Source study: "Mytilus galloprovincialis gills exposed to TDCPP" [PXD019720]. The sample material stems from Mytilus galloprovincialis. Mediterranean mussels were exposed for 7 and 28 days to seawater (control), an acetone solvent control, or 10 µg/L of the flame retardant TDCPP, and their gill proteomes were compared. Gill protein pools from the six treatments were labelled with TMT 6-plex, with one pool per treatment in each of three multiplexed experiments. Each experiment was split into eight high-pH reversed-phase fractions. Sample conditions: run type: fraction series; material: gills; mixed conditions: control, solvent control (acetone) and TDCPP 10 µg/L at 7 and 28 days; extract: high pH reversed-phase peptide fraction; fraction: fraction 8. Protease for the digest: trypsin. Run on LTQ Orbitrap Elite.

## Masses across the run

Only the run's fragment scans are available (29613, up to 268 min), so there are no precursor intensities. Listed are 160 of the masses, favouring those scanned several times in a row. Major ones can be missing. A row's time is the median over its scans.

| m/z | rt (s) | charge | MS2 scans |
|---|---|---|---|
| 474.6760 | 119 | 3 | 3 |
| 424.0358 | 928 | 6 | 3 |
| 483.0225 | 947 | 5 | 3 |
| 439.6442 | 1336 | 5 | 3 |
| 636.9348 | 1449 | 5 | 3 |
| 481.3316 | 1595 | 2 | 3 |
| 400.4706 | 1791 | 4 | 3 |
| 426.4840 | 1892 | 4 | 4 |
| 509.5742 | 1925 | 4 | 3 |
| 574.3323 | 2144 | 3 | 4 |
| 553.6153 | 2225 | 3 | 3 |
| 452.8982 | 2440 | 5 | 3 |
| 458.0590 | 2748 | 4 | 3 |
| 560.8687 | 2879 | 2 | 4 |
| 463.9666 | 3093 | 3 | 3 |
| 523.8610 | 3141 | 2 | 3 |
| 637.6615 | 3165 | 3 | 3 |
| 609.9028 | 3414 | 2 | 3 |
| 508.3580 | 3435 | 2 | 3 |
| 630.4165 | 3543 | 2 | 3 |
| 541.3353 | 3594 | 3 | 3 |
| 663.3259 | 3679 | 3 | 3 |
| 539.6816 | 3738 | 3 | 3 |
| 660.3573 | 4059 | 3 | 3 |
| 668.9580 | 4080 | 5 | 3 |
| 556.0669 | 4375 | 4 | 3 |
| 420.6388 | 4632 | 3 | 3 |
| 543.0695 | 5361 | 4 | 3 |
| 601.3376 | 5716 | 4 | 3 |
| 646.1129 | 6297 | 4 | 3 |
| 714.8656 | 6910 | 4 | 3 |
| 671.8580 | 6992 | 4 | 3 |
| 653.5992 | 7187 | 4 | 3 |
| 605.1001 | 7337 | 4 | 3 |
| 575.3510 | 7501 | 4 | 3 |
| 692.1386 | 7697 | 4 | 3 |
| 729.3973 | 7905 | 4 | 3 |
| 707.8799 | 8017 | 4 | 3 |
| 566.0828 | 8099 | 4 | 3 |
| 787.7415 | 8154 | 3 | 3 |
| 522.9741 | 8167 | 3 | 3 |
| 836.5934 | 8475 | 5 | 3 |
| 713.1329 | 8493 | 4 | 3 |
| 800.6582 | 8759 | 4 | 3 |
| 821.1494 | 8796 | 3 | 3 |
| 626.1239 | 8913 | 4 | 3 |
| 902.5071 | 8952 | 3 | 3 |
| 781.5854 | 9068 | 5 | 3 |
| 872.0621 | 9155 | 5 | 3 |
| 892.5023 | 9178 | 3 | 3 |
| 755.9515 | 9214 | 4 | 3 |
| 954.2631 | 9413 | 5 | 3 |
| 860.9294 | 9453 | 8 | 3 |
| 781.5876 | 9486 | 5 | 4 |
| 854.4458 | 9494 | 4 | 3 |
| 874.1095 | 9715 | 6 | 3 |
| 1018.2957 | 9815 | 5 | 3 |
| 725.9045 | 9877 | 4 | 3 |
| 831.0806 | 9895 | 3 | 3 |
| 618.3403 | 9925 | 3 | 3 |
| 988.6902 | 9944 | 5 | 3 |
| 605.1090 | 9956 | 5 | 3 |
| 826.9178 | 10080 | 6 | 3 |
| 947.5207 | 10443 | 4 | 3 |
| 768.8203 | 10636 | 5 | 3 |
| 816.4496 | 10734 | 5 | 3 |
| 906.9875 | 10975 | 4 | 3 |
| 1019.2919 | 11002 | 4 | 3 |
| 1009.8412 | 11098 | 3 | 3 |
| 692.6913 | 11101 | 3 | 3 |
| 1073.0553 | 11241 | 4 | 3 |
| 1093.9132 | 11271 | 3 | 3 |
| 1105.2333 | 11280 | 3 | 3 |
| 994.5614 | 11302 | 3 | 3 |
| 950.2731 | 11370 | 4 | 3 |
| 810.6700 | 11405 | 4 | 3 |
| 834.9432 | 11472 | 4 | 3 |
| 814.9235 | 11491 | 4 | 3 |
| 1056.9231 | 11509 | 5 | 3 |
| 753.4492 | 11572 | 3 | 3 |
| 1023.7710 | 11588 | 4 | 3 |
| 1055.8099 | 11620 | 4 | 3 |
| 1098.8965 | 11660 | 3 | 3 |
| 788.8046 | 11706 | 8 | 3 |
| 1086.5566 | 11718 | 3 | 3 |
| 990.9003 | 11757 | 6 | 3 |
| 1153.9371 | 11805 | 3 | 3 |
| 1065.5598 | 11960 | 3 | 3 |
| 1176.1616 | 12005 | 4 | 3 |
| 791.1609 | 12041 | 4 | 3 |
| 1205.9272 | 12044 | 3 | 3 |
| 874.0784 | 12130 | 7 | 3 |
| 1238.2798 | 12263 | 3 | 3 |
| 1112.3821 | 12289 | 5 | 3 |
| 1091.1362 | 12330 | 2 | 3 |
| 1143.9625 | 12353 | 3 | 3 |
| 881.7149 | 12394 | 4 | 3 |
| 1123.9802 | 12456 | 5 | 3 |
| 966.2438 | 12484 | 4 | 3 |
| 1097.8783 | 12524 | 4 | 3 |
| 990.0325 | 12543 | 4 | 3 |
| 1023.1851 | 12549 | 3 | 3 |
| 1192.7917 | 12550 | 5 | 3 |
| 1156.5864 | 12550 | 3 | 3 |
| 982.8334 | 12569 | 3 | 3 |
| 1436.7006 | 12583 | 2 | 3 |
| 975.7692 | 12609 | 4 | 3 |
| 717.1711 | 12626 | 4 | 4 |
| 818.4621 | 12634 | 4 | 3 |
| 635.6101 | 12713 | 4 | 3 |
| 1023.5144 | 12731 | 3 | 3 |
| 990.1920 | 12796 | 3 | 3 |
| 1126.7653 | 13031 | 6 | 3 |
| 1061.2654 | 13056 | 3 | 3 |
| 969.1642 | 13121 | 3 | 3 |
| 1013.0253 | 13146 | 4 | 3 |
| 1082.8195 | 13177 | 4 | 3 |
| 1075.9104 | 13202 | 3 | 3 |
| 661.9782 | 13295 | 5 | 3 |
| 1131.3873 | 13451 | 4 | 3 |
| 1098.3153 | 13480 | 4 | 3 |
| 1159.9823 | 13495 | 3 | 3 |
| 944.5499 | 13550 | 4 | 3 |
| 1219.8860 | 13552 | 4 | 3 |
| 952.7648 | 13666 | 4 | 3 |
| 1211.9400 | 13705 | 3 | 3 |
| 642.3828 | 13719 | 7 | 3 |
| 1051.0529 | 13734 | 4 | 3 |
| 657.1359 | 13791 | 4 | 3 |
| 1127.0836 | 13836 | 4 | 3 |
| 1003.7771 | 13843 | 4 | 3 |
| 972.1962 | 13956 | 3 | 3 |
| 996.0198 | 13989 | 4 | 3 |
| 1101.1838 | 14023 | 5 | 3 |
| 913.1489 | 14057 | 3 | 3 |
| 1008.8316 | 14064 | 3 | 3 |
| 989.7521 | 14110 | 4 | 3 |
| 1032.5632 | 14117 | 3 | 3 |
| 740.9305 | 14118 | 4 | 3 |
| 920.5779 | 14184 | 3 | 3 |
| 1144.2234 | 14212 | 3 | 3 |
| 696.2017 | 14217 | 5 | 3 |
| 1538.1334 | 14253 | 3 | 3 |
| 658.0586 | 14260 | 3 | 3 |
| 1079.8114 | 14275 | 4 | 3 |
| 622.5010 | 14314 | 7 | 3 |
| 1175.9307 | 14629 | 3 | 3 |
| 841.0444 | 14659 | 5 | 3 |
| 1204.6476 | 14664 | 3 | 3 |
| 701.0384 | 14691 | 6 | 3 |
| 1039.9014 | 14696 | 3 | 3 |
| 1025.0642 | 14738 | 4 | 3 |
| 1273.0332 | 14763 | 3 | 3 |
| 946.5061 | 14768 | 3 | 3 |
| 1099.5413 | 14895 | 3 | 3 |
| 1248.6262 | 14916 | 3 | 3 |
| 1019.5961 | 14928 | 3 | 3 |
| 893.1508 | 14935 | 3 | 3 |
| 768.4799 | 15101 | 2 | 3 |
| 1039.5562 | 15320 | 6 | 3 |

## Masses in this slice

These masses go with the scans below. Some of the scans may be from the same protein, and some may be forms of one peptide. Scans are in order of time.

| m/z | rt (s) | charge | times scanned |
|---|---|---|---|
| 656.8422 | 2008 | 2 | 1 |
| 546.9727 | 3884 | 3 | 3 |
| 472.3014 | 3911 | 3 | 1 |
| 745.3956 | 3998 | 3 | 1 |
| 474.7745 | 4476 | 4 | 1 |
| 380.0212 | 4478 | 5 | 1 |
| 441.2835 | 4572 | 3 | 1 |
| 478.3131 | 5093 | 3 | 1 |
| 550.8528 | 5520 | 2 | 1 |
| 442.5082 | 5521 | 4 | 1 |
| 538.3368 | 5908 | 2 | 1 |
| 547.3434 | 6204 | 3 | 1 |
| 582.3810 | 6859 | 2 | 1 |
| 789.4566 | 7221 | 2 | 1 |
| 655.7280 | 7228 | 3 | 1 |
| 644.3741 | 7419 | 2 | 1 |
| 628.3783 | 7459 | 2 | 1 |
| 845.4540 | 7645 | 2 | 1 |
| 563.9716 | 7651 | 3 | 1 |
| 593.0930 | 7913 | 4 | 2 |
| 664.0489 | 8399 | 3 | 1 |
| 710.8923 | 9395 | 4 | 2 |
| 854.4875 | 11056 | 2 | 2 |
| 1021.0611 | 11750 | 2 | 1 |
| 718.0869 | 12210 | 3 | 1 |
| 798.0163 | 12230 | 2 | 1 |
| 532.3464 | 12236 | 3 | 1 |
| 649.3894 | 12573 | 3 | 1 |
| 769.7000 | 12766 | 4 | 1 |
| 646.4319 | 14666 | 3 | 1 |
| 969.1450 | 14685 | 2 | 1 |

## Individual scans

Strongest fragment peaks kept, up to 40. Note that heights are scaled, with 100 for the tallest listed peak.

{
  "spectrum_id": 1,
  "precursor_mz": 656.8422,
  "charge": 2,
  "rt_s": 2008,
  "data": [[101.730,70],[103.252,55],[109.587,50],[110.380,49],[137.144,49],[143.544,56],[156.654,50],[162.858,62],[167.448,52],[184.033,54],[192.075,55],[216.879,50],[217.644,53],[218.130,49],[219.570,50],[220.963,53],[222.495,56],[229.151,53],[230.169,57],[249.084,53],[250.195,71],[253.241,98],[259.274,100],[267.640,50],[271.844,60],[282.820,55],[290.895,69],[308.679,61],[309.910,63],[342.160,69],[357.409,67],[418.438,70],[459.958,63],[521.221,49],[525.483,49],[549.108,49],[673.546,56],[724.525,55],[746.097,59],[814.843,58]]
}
Fragment assignments: none
Candidate sequences: no peptide assigned

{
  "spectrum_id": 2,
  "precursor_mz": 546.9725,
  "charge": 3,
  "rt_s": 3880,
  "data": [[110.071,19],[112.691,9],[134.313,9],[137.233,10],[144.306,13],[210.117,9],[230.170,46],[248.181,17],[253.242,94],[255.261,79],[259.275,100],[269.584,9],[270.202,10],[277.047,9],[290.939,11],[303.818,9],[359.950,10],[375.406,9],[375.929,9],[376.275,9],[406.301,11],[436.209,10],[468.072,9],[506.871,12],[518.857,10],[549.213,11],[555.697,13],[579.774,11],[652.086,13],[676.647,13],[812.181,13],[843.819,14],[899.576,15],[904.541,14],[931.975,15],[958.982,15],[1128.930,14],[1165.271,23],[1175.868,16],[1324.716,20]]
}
Fragment assignments: none
Candidate sequences: no confident match

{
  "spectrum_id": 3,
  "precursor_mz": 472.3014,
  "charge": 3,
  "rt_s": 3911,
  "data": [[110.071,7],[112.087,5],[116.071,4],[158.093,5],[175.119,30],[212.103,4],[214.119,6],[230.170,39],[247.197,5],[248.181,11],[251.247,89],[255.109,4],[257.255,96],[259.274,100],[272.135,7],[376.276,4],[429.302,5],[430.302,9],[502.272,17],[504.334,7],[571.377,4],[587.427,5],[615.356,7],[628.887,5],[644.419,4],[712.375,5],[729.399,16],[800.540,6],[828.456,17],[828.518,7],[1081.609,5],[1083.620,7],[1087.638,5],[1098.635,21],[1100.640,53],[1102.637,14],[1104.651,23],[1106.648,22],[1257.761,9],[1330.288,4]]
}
Fragment assignments: 175.119 y1 +R, 502.272 y5, 615.356 y6 +L, 729.399 y7 +N, 587.427 b1 +[TMT6plex]-K[TMT6plex], 800.540 b3 +VN, 158.093 y1-NH3, 272.135 y2-NH3, 712.375 y7-NH3, 112.087 immonium R-NH3, 230.170 tag ion
Candidate sequences:
1) [TMT6plex]-K[TMT6plex]VNLGGVNR (99%)
From: Heat shock 70 kDa protein (MGAL_10B050492, A0A8B6ET28)

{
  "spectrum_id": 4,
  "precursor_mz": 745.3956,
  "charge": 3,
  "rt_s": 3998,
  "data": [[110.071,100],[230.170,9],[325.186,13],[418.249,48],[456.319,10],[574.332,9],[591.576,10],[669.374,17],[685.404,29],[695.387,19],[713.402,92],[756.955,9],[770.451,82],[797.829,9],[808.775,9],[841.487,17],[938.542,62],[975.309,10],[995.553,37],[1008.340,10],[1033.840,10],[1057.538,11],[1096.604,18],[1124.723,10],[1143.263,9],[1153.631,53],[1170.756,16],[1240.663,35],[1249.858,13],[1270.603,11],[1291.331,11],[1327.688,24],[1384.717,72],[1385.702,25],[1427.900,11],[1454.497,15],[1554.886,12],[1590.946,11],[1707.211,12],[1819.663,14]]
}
Fragment assignments: 574.332 y5, 770.451 y7 +PV, 841.487 y8 +A, 938.542 y9 +P, 995.553 y10 +G, 1096.604 y11 +T, 1153.631 y12 +G, 1240.663 y13 +S, 1327.688 y14 +S, 1384.717 y15 +G, 418.249 b2 +[TMT6plex]-TS, 713.402 b5 +PPT, 695.387 b5-H2O, 685.404 a5, 325.186 internal PVQ, 110.071 immonium H, 230.170 tag ion
Candidate sequences:
1) [TMT6plex]-TSPPTHGSSGTGPAPVQISAR (99%)
From: Vitelline coat lysin M7 (A4UDQ7)

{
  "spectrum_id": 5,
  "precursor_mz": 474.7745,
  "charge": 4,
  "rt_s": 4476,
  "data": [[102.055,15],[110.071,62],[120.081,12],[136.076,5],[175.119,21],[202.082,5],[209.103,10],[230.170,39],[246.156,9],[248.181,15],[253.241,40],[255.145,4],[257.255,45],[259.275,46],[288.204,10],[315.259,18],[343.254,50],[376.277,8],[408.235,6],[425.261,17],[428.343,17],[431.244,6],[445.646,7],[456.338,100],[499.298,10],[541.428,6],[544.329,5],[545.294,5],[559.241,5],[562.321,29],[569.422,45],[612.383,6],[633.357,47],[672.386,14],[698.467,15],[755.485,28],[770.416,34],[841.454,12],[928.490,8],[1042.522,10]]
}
Fragment assignments: 175.119 y1 +R, 288.204 y2 +L, 425.261 y3 +H, 562.321 y4 +H, 633.357 y5 +A, 770.416 y6 +H, 841.454 y7 +A, 928.490 y8 +S, 1042.522 y9 +N, 343.254 b1 +[TMT6plex]-L, 456.338 b2 +L, 569.422 b3 +L, 698.467 b4 +E, 755.485 b5 +G, 408.235 y3-NH3, 545.294 y4-NH3, 315.259 a1, 428.343 a2, 541.428 a3, 202.082 internal NS, 209.103 internal AH, 102.055 immonium E, 110.071 immonium H, 230.170 tag ion
Candidate sequences:
1) [TMT6plex]-LLLEGVNSAHAHHLR (99%)
From: Endophilin-B (MGAL_10B062503, A0A8B6EM84)

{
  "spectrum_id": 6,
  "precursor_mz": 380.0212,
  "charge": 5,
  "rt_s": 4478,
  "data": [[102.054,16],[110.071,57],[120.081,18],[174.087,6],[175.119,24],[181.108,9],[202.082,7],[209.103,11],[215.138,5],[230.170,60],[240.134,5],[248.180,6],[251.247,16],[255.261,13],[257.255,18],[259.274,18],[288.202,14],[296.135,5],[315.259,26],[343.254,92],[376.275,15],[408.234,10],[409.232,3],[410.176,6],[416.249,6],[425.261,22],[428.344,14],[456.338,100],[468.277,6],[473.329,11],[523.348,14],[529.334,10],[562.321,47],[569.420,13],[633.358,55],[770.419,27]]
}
The same neutral mass as scan 5, at another charge and at about the same time. The peaks in common include scan 5's b2, b3, y1, y2, y3, y4, y5 and y6.
Fragment assignments: 175.119 y1 +R, 288.202 y2 +L, 425.261 y3 +H, 562.321 y4 +H, 633.358 y5 +A, 770.419 y6 +H, 343.254 b1 +[TMT6plex]-L, 456.338 b2 +L, 569.420 b3 +L, 408.234 y3-NH3, 315.259 a1, 428.344 a2, 174.087 internal NS-CO, 181.108 internal AH-CO, 202.082 internal NS, 209.103 internal AH, 296.135 internal SAH, 410.176 internal NSAH, 102.054 immonium E, 110.071 immonium H, 230.170 tag ion
Candidate sequences:
1) [TMT6plex]-LLLEGVNSAHAHHLR (99%)
From: Endophilin-B (MGAL_10B062503, A0A8B6EM84)

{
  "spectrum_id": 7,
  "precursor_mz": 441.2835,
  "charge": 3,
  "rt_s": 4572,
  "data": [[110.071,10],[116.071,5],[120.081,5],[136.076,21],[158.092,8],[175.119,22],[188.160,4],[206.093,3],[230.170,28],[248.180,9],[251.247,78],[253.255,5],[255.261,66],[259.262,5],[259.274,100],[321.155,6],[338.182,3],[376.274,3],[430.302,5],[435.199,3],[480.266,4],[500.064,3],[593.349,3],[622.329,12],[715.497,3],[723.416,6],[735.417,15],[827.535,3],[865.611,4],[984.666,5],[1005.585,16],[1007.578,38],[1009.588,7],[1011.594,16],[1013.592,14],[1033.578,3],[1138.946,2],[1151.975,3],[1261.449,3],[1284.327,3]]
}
Fragment assignments: 175.119 y1 +R, 338.182 y2 +Y, 622.329 y5 +GLN, 735.417 y6 +I, 984.666 b5, 158.092 y1-NH3, 321.155 y2-NH3, 435.199 y3-NH3, 136.076 immonium Y, 230.170 tag ion
Candidate sequences:
1) [TMT6plex]-K[TMT6plex]IGLNYR (98%)
From: Fibrillin 1 (MGAL_10B036187, A0A8B6GUZ8)

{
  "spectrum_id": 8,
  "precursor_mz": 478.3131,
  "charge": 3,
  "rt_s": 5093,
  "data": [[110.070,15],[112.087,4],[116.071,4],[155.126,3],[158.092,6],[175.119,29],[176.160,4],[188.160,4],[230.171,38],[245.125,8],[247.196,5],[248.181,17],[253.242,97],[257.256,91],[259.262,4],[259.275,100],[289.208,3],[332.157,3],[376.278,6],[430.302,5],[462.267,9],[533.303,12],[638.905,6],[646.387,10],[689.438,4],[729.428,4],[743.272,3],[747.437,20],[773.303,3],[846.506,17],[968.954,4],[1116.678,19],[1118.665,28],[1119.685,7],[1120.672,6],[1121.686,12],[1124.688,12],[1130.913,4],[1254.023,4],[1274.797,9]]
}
Fragment assignments: 175.119 y1 +R, 462.267 y4 +LSS, 533.303 y5 +A, 646.387 y6 +L, 747.437 y7 +T, 846.506 y8 +V, 158.092 y1-NH3, 245.125 y2-NH3, 332.157 y3-NH3, 729.428 y7-H2O, 112.087 immonium R-NH3, 230.171 tag ion
Candidate sequences:
1) [TMT6plex]-K[TMT6plex]VTLALSSR (99%)
From: Coiled-coil domain-containing protein 40 (MGAL_10B003440, A0A8B6EYH3)

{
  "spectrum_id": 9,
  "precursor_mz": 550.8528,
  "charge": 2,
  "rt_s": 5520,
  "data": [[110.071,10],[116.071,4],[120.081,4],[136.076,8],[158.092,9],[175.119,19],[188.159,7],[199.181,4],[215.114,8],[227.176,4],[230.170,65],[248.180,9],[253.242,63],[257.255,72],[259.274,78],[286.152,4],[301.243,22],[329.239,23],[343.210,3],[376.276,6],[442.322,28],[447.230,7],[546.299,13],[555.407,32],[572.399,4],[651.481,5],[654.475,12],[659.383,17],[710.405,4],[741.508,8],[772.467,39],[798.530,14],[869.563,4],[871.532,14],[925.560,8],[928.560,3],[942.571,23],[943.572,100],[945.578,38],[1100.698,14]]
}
Fragment assignments: 175.119 y1 +R, 447.230 y5, 546.299 y6 +V, 659.383 y7 +I, 772.467 y8 +I, 329.239 b1 +[TMT6plex]-V, 442.322 b2 +I, 555.407 b3 +I, 654.475 b4 +V, 741.508 b5 +S, 798.530 b6 +G, 869.563 b7 +A, 158.092 y1-NH3, 215.114 y2-NH3, 286.152 y3-NH3, 301.243 a1, 1100.698 parent, 230.170 tag ion
Candidate sequences:
1) [TMT6plex]-VIIVSGAGR (99%)
From: Delta(3,5)-Delta(2,4)-dienoyl-CoA isomerase, mitochondrial (MGAL_10B055141, A0A8B6EPU1)

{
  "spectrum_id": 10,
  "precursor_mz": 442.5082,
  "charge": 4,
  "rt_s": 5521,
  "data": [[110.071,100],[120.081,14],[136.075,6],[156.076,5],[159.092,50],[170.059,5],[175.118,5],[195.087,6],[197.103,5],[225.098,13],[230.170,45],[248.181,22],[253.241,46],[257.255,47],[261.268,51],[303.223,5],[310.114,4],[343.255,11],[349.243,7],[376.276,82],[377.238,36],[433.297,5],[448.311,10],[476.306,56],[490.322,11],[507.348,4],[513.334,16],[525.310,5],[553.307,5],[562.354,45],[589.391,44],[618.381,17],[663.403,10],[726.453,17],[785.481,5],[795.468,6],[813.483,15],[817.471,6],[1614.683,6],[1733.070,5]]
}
Fragment assignments: 376.276 y1 +K[TMT6plex], 562.354 y2 +W, 663.403 y3 +T, 817.471 y5 +GP, 377.238 b1 +[TMT6plex]-F, 476.306 b2 +V, 589.391 b3 +I, 726.453 b4 +H, 813.483 b5 +S, 795.468 b5-H2O, 349.243 a1, 448.311 a2, 195.087 internal HG, 197.103 internal HS-CO, 225.098 internal HS, 110.071 immonium H, 120.081 immonium F, 159.092 immonium W, 230.170 tag ion
Candidate sequences:
1) [TMT6plex]-FVIHSHGPTWK[TMT6plex] (99%)
From: Histone H2A (MGAL_10B002524, A0A8B6DKU4)

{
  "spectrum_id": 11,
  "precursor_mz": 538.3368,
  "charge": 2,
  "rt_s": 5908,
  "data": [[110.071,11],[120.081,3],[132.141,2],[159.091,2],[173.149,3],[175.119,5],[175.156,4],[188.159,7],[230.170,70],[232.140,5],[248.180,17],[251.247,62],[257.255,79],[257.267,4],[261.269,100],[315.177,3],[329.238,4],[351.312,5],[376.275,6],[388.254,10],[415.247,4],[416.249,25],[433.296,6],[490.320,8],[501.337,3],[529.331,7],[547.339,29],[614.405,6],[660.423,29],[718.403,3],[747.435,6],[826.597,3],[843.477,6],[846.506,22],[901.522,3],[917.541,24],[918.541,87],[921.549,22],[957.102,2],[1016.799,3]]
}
Fragment assignments: 175.119 y1 +R, 747.435 y7, 329.238 b1 +[TMT6plex]-V, 614.405 b4 +TLA, 529.331 parent-H2O²⁺, 230.170 tag ion
Candidate sequences:
1) [TMT6plex]-VTLALSSR (45%)
2) something unlisted (55%)
From: Coiled-coil domain-containing protein 40 (MGAL_10B003440, A0A8B6EYH3), if the peptide is right

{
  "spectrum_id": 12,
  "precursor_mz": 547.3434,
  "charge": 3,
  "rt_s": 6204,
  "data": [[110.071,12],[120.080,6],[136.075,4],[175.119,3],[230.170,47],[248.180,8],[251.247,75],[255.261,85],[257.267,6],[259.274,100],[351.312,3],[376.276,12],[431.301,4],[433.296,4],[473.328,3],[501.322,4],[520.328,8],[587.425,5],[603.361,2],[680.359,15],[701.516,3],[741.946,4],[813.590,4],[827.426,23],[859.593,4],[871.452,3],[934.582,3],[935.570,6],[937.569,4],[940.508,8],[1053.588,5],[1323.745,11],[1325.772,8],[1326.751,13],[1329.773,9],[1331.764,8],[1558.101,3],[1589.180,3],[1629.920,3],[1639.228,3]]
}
Fragment assignments: 376.276 y1 +K[TMT6plex], 433.296 y2 +G, 520.328 y3 +S, 680.359 y4 +C[Carbamidomethyl], 827.426 y5 +F, 940.508 y6 +I, 1053.588 y7 +L, 587.425 b1 +[TMT6plex]-K[TMT6plex], 813.590 b3 +LI, 120.080 immonium F, 230.170 tag ion
Candidate sequences:
1) [TMT6plex]-K[TMT6plex]LIFC[Carbamidomethyl]SGK[TMT6plex] (99%)
From: 2-oxoglutarate dehydrogenase, mitochondrial (MGAL_10B090584, A0A8B6D0A9)

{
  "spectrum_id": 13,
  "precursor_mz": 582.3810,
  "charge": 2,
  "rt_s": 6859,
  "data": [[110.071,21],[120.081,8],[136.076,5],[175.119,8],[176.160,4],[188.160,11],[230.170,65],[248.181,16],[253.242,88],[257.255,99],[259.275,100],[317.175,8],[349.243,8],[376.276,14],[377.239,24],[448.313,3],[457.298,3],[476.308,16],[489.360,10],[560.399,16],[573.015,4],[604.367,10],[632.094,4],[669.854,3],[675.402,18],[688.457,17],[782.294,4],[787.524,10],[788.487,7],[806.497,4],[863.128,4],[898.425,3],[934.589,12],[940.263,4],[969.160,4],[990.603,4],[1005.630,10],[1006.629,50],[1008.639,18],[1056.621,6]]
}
Fragment assignments: none
Candidate sequences: unassigned

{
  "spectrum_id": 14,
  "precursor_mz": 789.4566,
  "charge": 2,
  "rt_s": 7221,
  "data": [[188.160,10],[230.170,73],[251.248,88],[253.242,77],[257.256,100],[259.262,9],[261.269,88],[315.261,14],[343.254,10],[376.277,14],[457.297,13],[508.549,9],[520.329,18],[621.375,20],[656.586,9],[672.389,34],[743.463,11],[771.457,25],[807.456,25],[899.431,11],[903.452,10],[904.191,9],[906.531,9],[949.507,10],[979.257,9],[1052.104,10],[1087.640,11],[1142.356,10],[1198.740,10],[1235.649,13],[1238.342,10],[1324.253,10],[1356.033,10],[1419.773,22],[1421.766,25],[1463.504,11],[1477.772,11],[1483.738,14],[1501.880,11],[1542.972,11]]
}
Fragment assignments: 376.277 y1 +K[TMT6plex], 520.329 y3 +GS, 906.531 y6 +IWS, 1235.649 y9 +NTN, 343.254 b1 +[TMT6plex]-I, 457.297 b2 +N, 672.389 b4 +TN, 315.261 a1, 230.170 tag ion
Candidate sequences:
1) [TMT6plex]-INTNIWSGSK[TMT6plex] (75%)
2) something unlisted (25%)
From: Heat shock 70 kDa protein (MGAL_10B050492, A0A8B6ET28), if the peptide is right

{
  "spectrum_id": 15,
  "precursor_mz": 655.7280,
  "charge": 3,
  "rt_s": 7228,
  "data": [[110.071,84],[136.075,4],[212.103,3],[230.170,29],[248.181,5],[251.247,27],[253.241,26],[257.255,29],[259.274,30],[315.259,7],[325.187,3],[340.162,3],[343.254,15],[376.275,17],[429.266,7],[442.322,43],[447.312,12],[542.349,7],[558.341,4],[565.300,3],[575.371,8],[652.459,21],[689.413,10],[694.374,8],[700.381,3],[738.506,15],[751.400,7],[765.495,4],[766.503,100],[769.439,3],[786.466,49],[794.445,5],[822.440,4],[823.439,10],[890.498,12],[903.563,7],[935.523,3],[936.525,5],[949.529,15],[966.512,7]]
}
Fragment assignments: 376.275 y1 +K[TMT6plex], 447.312 y2 +A, 575.371 y3 +Q, 689.413 y4 +N, 786.466 y5 +P, 949.529 y6 +Y, 343.254 b1 +[TMT6plex]-I, 442.322 b2 +V, 652.459 b4 +PL, 766.503 b5 +N, 903.563 b6 +H, 558.341 y3-NH3, 769.439 y5-NH3, 315.259 a1, 738.506 a5, 212.103 internal PN, 325.187 internal PLN, 340.162 internal PNQ, 110.071 immonium H, 136.075 immonium Y, 230.170 tag ion
Candidate sequences:
1) [TMT6plex]-IVPLNHLYPNQAK[TMT6plex] (99%)
From: 2-oxoglutarate dehydrogenase, mitochondrial (MGAL_10B090584, A0A8B6D0A9)

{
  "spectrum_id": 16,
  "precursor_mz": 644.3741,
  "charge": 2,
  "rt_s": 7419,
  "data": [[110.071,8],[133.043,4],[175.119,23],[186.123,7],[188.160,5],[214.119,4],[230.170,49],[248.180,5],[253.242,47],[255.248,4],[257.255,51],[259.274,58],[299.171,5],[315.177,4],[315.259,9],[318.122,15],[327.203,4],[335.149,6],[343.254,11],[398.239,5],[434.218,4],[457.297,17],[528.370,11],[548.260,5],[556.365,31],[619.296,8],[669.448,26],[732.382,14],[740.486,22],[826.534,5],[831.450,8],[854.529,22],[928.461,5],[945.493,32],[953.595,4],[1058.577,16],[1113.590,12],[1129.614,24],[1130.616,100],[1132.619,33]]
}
Fragment assignments: 175.119 y1 +R, 335.149 y2 +C[Carbamidomethyl], 434.218 y3 +V, 548.260 y4 +N, 619.296 y5 +A, 732.382 y6 +L, 831.450 y7 +V, 945.493 y8 +N, 343.254 b1 +[TMT6plex]-L, 457.297 b2 +N, 556.365 b3 +V, 669.448 b4 +L, 740.486 b5 +A, 854.529 b6 +N, 953.595 b7 +V, 318.122 y2-NH3, 928.461 y8-NH3, 315.259 a1, 528.370 a3, 826.534 a6, 299.171 internal LAN, 327.203 internal NVL, 398.239 internal NVLA, 133.043 immonium C(cam), 230.170 tag ion
Candidate sequences:
1) [TMT6plex]-LNVLANVC[Carbamidomethyl]R (99%)
From: 2-oxoglutarate dehydrogenase, mitochondrial (MGAL_10B090584, A0A8B6D0A9)

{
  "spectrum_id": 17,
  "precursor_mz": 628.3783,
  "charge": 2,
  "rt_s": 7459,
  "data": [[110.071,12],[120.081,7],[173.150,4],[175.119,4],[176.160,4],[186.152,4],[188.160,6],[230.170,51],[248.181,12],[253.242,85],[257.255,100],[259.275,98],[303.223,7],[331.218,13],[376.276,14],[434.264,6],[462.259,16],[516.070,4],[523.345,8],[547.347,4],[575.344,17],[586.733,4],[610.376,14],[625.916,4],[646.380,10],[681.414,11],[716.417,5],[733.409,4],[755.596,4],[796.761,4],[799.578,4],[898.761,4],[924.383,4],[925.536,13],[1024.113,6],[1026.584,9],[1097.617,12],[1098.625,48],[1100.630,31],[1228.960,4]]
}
Fragment assignments: 376.276 y1 +K[TMT6plex], 523.345 y2 +F, 610.376 y3 +S, 681.414 y4 +A, 462.259 b2 +[TMT6plex]-MT, 575.344 b3 +L, 646.380 b4 +A, 733.409 b5 +S, 434.264 a2, 547.347 a3, 120.081 immonium F, 230.170 tag ion
Candidate sequences:
1) [TMT6plex]-MTLASFK[TMT6plex] (55%)
2) [TMT6plex]-TMLASFK[TMT6plex] (40%)
From: Uncharacterized protein (MGAL_10B006101, A0A8B6CI59), if the peptide is right

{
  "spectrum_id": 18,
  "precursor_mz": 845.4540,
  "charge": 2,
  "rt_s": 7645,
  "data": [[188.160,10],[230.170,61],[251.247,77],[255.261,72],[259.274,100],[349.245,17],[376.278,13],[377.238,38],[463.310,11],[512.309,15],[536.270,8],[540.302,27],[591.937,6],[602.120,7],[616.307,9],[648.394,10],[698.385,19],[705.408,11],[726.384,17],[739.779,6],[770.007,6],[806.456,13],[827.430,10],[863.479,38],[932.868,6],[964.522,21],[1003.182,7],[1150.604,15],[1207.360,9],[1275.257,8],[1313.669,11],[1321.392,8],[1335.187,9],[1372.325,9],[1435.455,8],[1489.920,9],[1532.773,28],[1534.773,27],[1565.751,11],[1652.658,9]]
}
Fragment assignments: 376.278 y1 +K[TMT6plex], 463.310 y2 +S, 648.394 y4 +GQ, 705.408 y5 +G, 806.456 y6 +T, 863.479 y7 +G, 964.522 y8 +T, 1150.604 y9 +W, 1313.669 y10 +Y, 377.238 b1 +[TMT6plex]-F, 540.302 b2 +Y, 726.384 b3 +W, 827.430 b4 +T, 349.245 a1, 512.309 a2, 698.385 a3, 230.170 tag ion
Candidate sequences:
1) [TMT6plex]-FYWTGTGGQSK[TMT6plex] (99%)
From: Fibrillin 1 (MGAL_10B036187, A0A8B6GUZ8)

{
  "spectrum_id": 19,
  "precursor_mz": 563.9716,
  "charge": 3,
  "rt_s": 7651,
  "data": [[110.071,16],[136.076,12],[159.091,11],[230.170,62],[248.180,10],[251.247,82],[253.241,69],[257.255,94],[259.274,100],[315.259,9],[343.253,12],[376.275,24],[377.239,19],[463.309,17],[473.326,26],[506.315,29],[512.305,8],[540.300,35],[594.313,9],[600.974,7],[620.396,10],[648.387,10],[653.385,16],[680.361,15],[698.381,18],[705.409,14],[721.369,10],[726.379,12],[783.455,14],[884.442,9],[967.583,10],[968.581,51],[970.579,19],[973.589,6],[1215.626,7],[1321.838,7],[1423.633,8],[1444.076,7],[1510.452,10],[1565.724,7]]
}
The same neutral mass as scan 18, in a different charge state and at about the same time. Recurring here: that scan's b1, b2, b3, y1, y2, y4 and y5.
Fragment assignments: 376.275 y1 +K[TMT6plex], 463.309 y2 +S, 648.387 y4 +GQ, 705.409 y5 +G, 377.239 b1 +[TMT6plex]-F, 540.300 b2 +Y, 726.379 b3 +W, 884.442 b5 +TG, 512.305 a2, 698.381 a3, 136.076 immonium Y, 159.091 immonium W, 230.170 tag ion
Candidate sequences:
1) [TMT6plex]-FYWTGTGGQSK[TMT6plex] (99%)
From: Fibrillin 1 (MGAL_10B036187, A0A8B6GUZ8)

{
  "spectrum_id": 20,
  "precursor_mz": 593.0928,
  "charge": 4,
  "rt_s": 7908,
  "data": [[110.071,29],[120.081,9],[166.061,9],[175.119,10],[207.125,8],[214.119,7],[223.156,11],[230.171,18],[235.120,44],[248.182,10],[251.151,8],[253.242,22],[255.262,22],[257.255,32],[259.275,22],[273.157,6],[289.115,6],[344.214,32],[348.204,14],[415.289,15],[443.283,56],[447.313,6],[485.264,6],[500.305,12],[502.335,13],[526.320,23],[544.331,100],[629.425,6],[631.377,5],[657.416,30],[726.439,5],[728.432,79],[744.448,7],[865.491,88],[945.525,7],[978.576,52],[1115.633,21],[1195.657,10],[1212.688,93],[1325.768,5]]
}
Fragment assignments: 175.119 y1 +R, 502.335 y4 +LLT, 631.377 y5 +E, 728.432 y6 +P, 865.491 y7 +H, 978.576 y8 +I, 1115.633 y9 +H, 1212.688 y10 +P, 1325.768 y11 +L, 344.214 b1 +[TMT6plex]-N, 443.283 b2 +V, 544.331 b3 +T, 657.416 b4 +I, 744.448 b5 +S, 945.525 b8 +SGG, 1195.657 y10-NH3, 526.320 b3-H2O, 726.439 b5-H2O, 415.289 a2, 629.425 a4, 207.125 internal PH-CO, 214.119 internal GGV, 223.156 internal HI-CO, 235.120 internal PH, 251.151 internal HI, 289.115 internal SSGG, 348.204 internal LPH, 485.264 internal PHIH, 110.071 immonium H, 230.171 tag ion
Candidate sequences:
1) [TMT6plex]-NVTISSGGVLPHIHPELLTR (99%)
From: Histone H2A (MGAL_10B002524, A0A8B6DKU4)

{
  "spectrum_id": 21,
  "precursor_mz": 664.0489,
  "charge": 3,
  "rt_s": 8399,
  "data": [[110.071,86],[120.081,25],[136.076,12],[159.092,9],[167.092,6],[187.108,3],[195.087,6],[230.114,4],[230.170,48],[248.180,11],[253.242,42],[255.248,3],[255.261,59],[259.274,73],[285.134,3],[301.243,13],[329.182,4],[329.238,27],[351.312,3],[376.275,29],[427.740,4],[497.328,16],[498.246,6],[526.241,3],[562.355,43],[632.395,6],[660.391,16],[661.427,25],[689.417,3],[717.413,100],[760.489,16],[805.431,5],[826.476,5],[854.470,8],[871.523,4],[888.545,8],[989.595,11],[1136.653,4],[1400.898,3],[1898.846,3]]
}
Fragment assignments: 376.275 y1 +K[TMT6plex], 562.355 y2 +W, 661.427 y3 +V, 760.489 y4 +V, 888.545 y5 +Q, 989.595 y6 +T, 329.238 b1 +[TMT6plex]-V, 497.328 b3 +PA, 660.391 b4 +Y, 717.413 b5 +G, 854.470 b6 +H, 427.740 b6²⁺, 871.523 y5-NH3, 301.243 a1, 632.395 a4, 689.417 a5, 826.476 a6, 167.092 internal GH-CO, 195.087 internal GH, 230.114 internal TQ, 285.134 internal HF, 329.182 internal TQV, 526.241 internal PAYGH, 110.071 immonium H, 120.081 immonium F, 136.076 immonium Y, 159.092 immonium W, 230.170 tag ion
Candidate sequences:
1) [TMT6plex]-VPAYGHFTQVVWK[TMT6plex] (99%)
From: SCP domain-containing protein (MGAL_10B029064, A0A8B6EJQ6)

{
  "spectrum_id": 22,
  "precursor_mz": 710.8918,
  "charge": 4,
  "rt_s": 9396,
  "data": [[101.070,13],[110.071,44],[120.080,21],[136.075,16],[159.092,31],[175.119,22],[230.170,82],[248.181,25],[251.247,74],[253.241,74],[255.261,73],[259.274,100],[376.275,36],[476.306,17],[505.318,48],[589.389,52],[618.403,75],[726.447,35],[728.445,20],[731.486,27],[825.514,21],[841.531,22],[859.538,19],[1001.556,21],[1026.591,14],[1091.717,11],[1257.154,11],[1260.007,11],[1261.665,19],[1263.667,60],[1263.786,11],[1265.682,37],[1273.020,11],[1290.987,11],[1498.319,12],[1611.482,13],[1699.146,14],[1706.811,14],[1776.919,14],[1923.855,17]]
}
Fragment assignments: 376.275 y1 +K[TMT6plex], 505.318 y2 +E, 618.403 y3 +L, 731.486 y4 +L, 859.538 y5 +Q, 476.306 b2 +[TMT6plex]-FV, 589.389 b3 +I, 726.447 b4 +H, 825.514 b5 +V, 1026.591 b7 +NS, 841.531 y5-H2O, 101.070 immonium Q, 110.071 immonium H, 120.080 immonium F, 159.092 immonium W, 230.170 tag ion
Candidate sequences:
1) [TMT6plex]-FVIHVNSPTWGANNSQQLLEK[TMT6plex] (99%)
From: a variant or close relative of Histone H2A (MGAL_10B002524, A0A8B6DKU4)

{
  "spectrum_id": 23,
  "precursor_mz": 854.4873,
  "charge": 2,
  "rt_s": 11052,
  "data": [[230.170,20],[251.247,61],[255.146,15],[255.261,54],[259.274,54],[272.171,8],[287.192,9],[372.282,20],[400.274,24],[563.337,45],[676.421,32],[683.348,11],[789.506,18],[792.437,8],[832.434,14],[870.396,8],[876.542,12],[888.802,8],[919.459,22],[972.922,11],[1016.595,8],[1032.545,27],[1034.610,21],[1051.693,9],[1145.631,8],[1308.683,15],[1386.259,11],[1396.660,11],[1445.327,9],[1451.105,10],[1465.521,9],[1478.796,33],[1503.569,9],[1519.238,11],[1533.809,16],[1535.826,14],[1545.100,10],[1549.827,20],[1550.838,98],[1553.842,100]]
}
Fragment assignments: 272.171 y2 +PR, 832.434 y8, 919.459 y9 +S, 1032.545 y10 +L, 1145.631 y11 +L, 1308.683 y12 +Y, 287.192 b1 +[TMT6plex]-G, 400.274 b2 +L, 563.337 b3 +Y, 676.421 b4 +L, 789.506 b5 +L, 876.542 b6 +S, 1034.610 b8 +AS, 255.146 y2-NH3, 1016.595 b8-H2O, 372.282 a2, 230.170 tag ion
Candidate sequences:
1) [TMT6plex]-GLYLLSASIMASPR (99%)
From: C1q domain-containing protein (MGAL_10B055842, A0A8B6D3X0)

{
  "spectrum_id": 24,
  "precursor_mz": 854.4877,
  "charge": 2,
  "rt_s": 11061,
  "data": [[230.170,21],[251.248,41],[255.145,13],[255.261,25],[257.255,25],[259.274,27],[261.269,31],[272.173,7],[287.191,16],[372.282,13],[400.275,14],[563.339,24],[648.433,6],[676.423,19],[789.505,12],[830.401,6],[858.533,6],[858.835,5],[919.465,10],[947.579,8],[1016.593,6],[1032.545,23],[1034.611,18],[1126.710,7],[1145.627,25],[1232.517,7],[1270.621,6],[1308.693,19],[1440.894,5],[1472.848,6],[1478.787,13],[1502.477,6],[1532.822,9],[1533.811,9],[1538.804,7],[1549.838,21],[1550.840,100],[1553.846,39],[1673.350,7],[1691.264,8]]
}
Same precursor as scan 23 and at about the same time. Recurring here: that scan's b4, b5, b8, y2, y9, y10, y11 and y12.
Fragment assignments: 272.173 y2 +PR, 919.465 y9, 1032.545 y10 +L, 1145.627 y11 +L, 1308.693 y12 +Y, 287.191 b1 +[TMT6plex]-G, 400.275 b2 +L, 563.339 b3 +Y, 676.423 b4 +L, 789.505 b5 +L, 947.579 b7 +SA, 1034.611 b8 +S, 255.145 y2-NH3, 858.533 b6-H2O, 1016.593 b8-H2O, 372.282 a2, 230.170 tag ion
Candidate sequences:
1) [TMT6plex]-GLYLLSASIMASPR (99%)
From: C1q domain-containing protein (MGAL_10B055842, A0A8B6D3X0)

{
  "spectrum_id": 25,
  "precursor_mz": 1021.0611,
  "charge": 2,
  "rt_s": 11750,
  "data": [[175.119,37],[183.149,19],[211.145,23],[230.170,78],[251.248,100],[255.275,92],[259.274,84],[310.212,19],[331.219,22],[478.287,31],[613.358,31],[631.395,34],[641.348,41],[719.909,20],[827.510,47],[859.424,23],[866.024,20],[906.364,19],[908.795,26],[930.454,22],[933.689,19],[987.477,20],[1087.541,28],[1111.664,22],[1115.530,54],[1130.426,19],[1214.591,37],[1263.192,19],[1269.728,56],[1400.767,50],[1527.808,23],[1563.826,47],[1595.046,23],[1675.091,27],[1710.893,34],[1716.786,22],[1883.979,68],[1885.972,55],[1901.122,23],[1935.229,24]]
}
Fragment assignments: 175.119 y1 +R, 631.395 y5, 827.510 y7 +PV, 1111.664 y10 +GQV, 1269.728 y12 +SA, 1400.767 y13 +M, 1563.826 y14 +Y, 1710.893 y15 +F, 331.219 b1 +[TMT6plex]-T, 478.287 b2 +F, 641.348 b3 +Y, 859.424 b5 +MS, 930.454 b6 +A, 987.477 b7 +G, 1115.530 b8 +Q, 1214.591 b9 +V, 613.358 a3, 1087.541 a8, 183.149 internal PI-CO, 211.145 internal PI, 310.212 internal VPI, 230.170 tag ion
Candidate sequences:
1) [TMT6plex]-TFYMSAGQVPVPIVFR (99%)
From: Pyruvate dehydrogenase E1 component subunit beta (MGAL_10B004524, A0A8B6FHZ6)

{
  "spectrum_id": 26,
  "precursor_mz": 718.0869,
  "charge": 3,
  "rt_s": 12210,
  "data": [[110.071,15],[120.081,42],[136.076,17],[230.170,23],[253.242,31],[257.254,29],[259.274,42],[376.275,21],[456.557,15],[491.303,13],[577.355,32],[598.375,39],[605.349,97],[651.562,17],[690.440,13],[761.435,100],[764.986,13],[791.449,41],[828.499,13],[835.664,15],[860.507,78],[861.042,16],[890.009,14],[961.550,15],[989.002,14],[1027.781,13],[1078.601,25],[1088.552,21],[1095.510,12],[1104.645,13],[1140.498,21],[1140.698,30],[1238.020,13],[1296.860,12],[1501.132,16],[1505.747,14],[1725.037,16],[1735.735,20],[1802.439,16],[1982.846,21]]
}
Fragment assignments: 376.275 y1 +K[TMT6plex], 491.303 y2 +D, 791.449 y6, 961.550 y8 +GI, 598.375 b4, 761.435 b5 +Y, 860.507 b6 +V, 120.081 immonium F, 136.076 immonium Y, 230.170 tag ion
Candidate sequences:
1) [TMT6plex]-SLPAYVFAIGIGSGVDK[TMT6plex] (99%)
From: VWFA domain-containing protein (MGAL_10B003084, A0A8B6ELM7)

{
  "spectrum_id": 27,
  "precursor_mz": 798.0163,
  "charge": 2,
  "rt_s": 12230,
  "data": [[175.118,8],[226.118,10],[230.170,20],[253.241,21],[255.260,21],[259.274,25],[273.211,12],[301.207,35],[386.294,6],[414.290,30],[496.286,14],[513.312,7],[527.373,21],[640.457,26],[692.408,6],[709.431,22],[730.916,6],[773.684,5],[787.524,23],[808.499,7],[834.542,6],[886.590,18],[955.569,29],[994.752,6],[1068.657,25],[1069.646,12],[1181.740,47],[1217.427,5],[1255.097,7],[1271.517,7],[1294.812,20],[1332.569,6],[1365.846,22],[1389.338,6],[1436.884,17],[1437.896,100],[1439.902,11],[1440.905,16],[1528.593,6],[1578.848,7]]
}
Fragment assignments: 175.118 y1 +R, 513.312 y4 +PQL, 709.431 y6 +PV, 808.499 y7 +V, 955.569 y8 +F, 1068.657 y9 +I, 1181.740 y10 +I, 1294.812 y11 +I, 301.207 b1 +[TMT6plex]-A, 414.290 b2 +I, 527.373 b3 +I, 640.457 b4 +I, 787.524 b5 +F, 886.590 b6 +V, 496.286 y4-NH3, 692.408 y6-NH3, 273.211 a1, 386.294 a2, 226.118 internal PQ, 230.170 tag ion
Candidate sequences:
1) [TMT6plex]-AIIIFVPVPQLR (99%)
From: 40S ribosomal protein S7 (MGAL_10B002301, A0A8B6BS10)

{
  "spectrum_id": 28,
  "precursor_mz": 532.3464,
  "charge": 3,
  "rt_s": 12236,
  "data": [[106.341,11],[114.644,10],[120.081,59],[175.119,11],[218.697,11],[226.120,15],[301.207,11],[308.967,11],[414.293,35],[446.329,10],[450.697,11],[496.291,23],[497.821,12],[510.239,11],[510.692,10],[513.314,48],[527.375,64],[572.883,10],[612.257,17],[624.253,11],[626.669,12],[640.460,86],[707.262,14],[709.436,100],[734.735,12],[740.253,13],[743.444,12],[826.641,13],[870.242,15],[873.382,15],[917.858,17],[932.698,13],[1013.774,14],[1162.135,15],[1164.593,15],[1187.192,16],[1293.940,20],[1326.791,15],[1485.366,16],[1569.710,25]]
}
The same neutral mass as scan 27, in a different charge state and at about the same time. Shared peaks include scan 27's b1, b2, b3, b4, y1, y4 and y6.
Fragment assignments: 175.119 y1 +R, 513.314 y4 +PQL, 709.436 y6 +PV, 301.207 b1 +[TMT6plex]-A, 414.293 b2 +I, 527.375 b3 +I, 640.460 b4 +I, 496.291 y4-NH3, 226.120 internal PQ, 120.081 immonium F
Candidate sequences:
1) [TMT6plex]-AIIIFVPVPQLR (99%)
From: 40S ribosomal protein S7 (MGAL_10B002301, A0A8B6BS10)

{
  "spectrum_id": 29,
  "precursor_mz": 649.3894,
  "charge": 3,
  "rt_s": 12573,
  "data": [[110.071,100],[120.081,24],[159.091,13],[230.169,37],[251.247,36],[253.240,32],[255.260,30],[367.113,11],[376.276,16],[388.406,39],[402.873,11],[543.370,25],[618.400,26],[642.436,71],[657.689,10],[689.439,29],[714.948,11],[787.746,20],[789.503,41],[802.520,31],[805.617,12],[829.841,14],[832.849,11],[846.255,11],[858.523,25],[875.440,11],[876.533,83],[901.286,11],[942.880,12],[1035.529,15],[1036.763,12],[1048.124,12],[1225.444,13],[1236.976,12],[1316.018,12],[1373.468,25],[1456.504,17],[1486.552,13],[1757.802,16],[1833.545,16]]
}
Fragment assignments: 376.276 y1 +K[TMT6plex], 618.400 y3 +EL, 689.439 y4 +A, 802.520 y5 +L, 543.370 b3 +[TMT6plex]-LSL, 642.436 b4 +V, 789.503 b5 +F, 876.533 b6 +S, 858.523 b6-H2O, 110.071 immonium H, 120.081 immonium F, 230.169 tag ion
Candidate sequences:
1) [TMT6plex]-LSLVFSHMLAELK[TMT6plex] (99%)
From: E3 ubiquitin-protein ligase CBL (MGAL_10B064569, A0A8B6DER6)

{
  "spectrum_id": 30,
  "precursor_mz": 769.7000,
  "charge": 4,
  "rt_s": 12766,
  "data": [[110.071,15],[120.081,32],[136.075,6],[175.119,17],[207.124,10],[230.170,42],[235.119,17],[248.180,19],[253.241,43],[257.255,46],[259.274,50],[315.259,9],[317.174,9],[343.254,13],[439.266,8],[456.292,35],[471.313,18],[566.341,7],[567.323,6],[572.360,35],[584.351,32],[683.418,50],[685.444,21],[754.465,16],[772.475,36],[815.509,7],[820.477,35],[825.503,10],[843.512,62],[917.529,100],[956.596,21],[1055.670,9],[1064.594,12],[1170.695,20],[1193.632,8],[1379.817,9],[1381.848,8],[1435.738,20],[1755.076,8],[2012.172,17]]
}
Fragment assignments: 175.119 y1 +R, 456.292 y4 +PAL, 584.351 y5 +Q, 683.418 y6 +V, 820.477 y7 +H, 917.529 y8 +P, 1064.594 y9 +F, 1193.632 y10 +E, 1435.738 y12 +NQ, 343.254 b1 +[TMT6plex]-L, 471.313 b2 +Q, 572.360 b3 +T, 685.444 b4 +L, 772.475 b5 +S, 843.512 b6 +A, 956.596 b7 +I, 1055.670 b8 +V, 1170.695 b9 +D, 1755.076 b12 +K[TMT6plex]LN, 2012.172 b14 +QE, 439.266 y4-NH3, 567.323 y5-NH3, 754.465 b5-H2O, 825.503 b6-H2O, 315.259 a1, 207.124 internal PH-CO, 235.119 internal PH, 110.071 immonium H, 120.081 immonium F, 230.170 tag ion
Candidate sequences:
1) [TMT6plex]-LQTLSAIVDK[TMT6plex]LNQEFPHVQPALR (99%)
From: Coiled-coil domain-containing protein 40 (MGAL_10B003440, A0A8B6EYH3)

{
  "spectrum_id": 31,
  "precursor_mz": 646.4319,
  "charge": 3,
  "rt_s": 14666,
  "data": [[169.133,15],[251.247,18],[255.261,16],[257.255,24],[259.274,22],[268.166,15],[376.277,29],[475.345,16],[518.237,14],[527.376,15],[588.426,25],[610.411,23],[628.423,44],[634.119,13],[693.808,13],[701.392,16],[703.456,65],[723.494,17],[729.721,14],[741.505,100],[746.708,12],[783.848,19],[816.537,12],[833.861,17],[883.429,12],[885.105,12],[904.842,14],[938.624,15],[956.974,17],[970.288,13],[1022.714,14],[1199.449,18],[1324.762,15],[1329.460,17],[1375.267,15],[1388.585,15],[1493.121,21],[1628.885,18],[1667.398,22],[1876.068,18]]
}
Fragment assignments: 376.277 y1 +K[TMT6plex], 475.345 y2 +V, 588.426 y3 +L, 703.456 y4 +D, 816.537 y5 +I, 527.376 b3 +[TMT6plex]-VVV, 628.423 b4 +T, 741.505 b5 +L, 610.411 b4-H2O, 723.494 b5-H2O, 268.166 internal PVA
Candidate sequences:
1) [TMT6plex]-VVVTLPVALIDLVK[TMT6plex] (99%)
From: a variant or close relative of Heat shock 70 kDa protein (MGAL_10B050492, A0A8B6ET28)

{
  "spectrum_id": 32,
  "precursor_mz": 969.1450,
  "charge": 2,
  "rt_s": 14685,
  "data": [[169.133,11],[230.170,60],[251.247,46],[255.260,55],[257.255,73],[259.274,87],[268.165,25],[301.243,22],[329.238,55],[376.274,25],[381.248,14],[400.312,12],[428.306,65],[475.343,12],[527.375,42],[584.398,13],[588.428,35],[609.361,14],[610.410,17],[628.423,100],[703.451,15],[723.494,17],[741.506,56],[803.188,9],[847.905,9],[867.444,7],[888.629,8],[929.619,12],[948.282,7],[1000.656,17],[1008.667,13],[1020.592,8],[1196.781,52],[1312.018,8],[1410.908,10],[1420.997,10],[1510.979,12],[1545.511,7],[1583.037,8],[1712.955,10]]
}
The same neutral mass as scan 31, at another charge and at about the same time. Shared peaks include that scan's b3, b4, b5, y1, y2, y3 and y4.
Fragment assignments: 376.274 y1 +K[TMT6plex], 475.343 y2 +V, 588.428 y3 +L, 703.451 y4 +D, 929.619 y6 +LI, 1000.656 y7 +A, 1196.781 y9 +PV, 1410.908 y11 +TL, 329.238 b1 +[TMT6plex]-V, 428.306 b2 +V, 527.375 b3 +V, 628.423 b4 +T, 741.506 b5 +L, 1008.667 b8 +PVA, 610.410 b4-H2O, 723.494 b5-H2O, 301.243 a1, 400.312 a2, 268.165 internal PVA, 381.248 internal LPVA, 609.361 internal PVALID, 230.170 tag ion
Candidate sequences:
1) [TMT6plex]-VVVTLPVALIDLVK[TMT6plex] (99%)
From: a variant or close relative of Heat shock 70 kDa protein (MGAL_10B050492, A0A8B6ET28)

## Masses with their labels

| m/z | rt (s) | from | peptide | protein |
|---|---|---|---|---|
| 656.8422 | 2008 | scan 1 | unassigned | - |
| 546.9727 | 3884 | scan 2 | unassigned | - |
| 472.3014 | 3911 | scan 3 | [TMT6plex]-K[TMT6plex]VNLGGVNR | Heat shock 70 kDa protein (A0A8B6ET28) |
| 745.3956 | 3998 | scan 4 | [TMT6plex]-TSPPTHGSSGTGPAPVQISAR | Vitelline coat lysin M7 (A4UDQ7) |
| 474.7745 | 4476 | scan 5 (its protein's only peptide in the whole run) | [TMT6plex]-LLLEGVNSAHAHHLR | Endophilin-B (A0A8B6EM84) (rests on one peptide) |
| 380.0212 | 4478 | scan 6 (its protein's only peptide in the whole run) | [TMT6plex]-LLLEGVNSAHAHHLR | Endophilin-B (A0A8B6EM84) (rests on one peptide) |
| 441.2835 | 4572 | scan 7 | [TMT6plex]-K[TMT6plex]IGLNYR | Fibrillin 1 (A0A8B6GUZ8) |
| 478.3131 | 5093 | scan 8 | [TMT6plex]-K[TMT6plex]VTLALSSR | Coiled-coil domain-containing protein 40 (A0A8B6EYH3) |
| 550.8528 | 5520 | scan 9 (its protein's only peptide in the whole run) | [TMT6plex]-VIIVSGAGR | Delta(3,5)-Delta(2,4)-dienoyl-CoA isomerase, mitochondrial (A0A8B6EPU1) (rests on one peptide) |
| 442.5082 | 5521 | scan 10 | [TMT6plex]-FVIHSHGPTWK[TMT6plex] | Histone H2A (A0A8B6DKU4) |
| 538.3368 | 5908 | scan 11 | [TMT6plex]-VTLALSSR (only a guess) | Coiled-coil domain-containing protein 40 (A0A8B6EYH3), if the peptide is right |
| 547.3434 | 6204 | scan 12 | [TMT6plex]-K[TMT6plex]LIFC[Carbamidomethyl]SGK[TMT6plex] | 2-oxoglutarate dehydrogenase, mitochondrial (A0A8B6D0A9) |
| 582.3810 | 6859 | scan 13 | unassigned | - |
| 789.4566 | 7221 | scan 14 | [TMT6plex]-INTNIWSGSK[TMT6plex] (uncertain) | Heat shock 70 kDa protein (A0A8B6ET28), if the peptide is right |
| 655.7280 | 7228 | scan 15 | [TMT6plex]-IVPLNHLYPNQAK[TMT6plex] | 2-oxoglutarate dehydrogenase, mitochondrial (A0A8B6D0A9) |
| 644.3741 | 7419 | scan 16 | [TMT6plex]-LNVLANVC[Carbamidomethyl]R | 2-oxoglutarate dehydrogenase, mitochondrial (A0A8B6D0A9) |
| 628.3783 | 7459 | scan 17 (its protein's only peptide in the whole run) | [TMT6plex]-MTLASFK[TMT6plex] (uncertain) | Uncharacterized protein (A0A8B6CI59), if the peptide is right (rests on one peptide) |
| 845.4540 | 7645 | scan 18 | [TMT6plex]-FYWTGTGGQSK[TMT6plex] | Fibrillin 1 (A0A8B6GUZ8) |
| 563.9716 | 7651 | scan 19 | [TMT6plex]-FYWTGTGGQSK[TMT6plex] | Fibrillin 1 (A0A8B6GUZ8) |
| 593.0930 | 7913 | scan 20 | [TMT6plex]-NVTISSGGVLPHIHPELLTR | Histone H2A (A0A8B6DKU4) |
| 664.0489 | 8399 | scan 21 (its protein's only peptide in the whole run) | [TMT6plex]-VPAYGHFTQVVWK[TMT6plex] | SCP domain-containing protein (A0A8B6EJQ6) (rests on one peptide) |
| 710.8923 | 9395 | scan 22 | [TMT6plex]-FVIHVNSPTWGANNSQQLLEK[TMT6plex] | a variant or close relative of Histone H2A (A0A8B6DKU4) |
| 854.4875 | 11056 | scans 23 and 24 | [TMT6plex]-GLYLLSASIMASPR | C1q domain-containing protein (A0A8B6D3X0) |
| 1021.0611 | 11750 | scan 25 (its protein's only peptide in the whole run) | [TMT6plex]-TFYMSAGQVPVPIVFR | Pyruvate dehydrogenase E1 component subunit beta (A0A8B6FHZ6) (rests on one peptide) |
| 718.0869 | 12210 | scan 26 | [TMT6plex]-SLPAYVFAIGIGSGVDK[TMT6plex] | VWFA domain-containing protein (A0A8B6ELM7) |
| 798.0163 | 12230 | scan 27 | [TMT6plex]-AIIIFVPVPQLR | 40S ribosomal protein S7 (A0A8B6BS10) |
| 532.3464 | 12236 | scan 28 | [TMT6plex]-AIIIFVPVPQLR | 40S ribosomal protein S7 (A0A8B6BS10) |
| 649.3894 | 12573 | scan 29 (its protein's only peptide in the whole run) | [TMT6plex]-LSLVFSHMLAELK[TMT6plex] | E3 ubiquitin-protein ligase CBL (A0A8B6DER6) (rests on one peptide) |
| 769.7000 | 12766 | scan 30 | [TMT6plex]-LQTLSAIVDK[TMT6plex]LNQEFPHVQPALR | Coiled-coil domain-containing protein 40 (A0A8B6EYH3) |
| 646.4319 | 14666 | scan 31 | [TMT6plex]-VVVTLPVALIDLVK[TMT6plex] | a variant or close relative of Heat shock 70 kDa protein (A0A8B6ET28) |
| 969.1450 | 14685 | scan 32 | [TMT6plex]-VVVTLPVALIDLVK[TMT6plex] | a variant or close relative of Heat shock 70 kDa protein (A0A8B6ET28) |

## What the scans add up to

- Scans 3, 31 and 32: 2 peptides of Heat shock 70 kDa protein (MGAL_10B050492, A0A8B6ET28) or of its close relatives. Scan 14 may belong here too.
- Scans 7, 18 and 19: 2 peptides of Fibrillin 1 (MGAL_10B036187, A0A8B6GUZ8). These scans cover residues 258-268 and 1066-1072 of its 1369 residues.
- Scans 8 and 30: 2 peptides of Coiled-coil domain-containing protein 40 (MGAL_10B003440, A0A8B6EYH3). These scans cover residues 634-665 of its 671 residues. Scan 11 may belong here too.
- Scans 10, 20 and 22: 3 peptides of Histone H2A (MGAL_10B002524, A0A8B6DKU4) or of its close relatives.
- Scans 12, 15 and 16: 3 peptides of 2-oxoglutarate dehydrogenase, mitochondrial (MGAL_10B090584, A0A8B6D0A9). These scans cover residues 290-298, 674-686 and 873-880 of its 995 residues.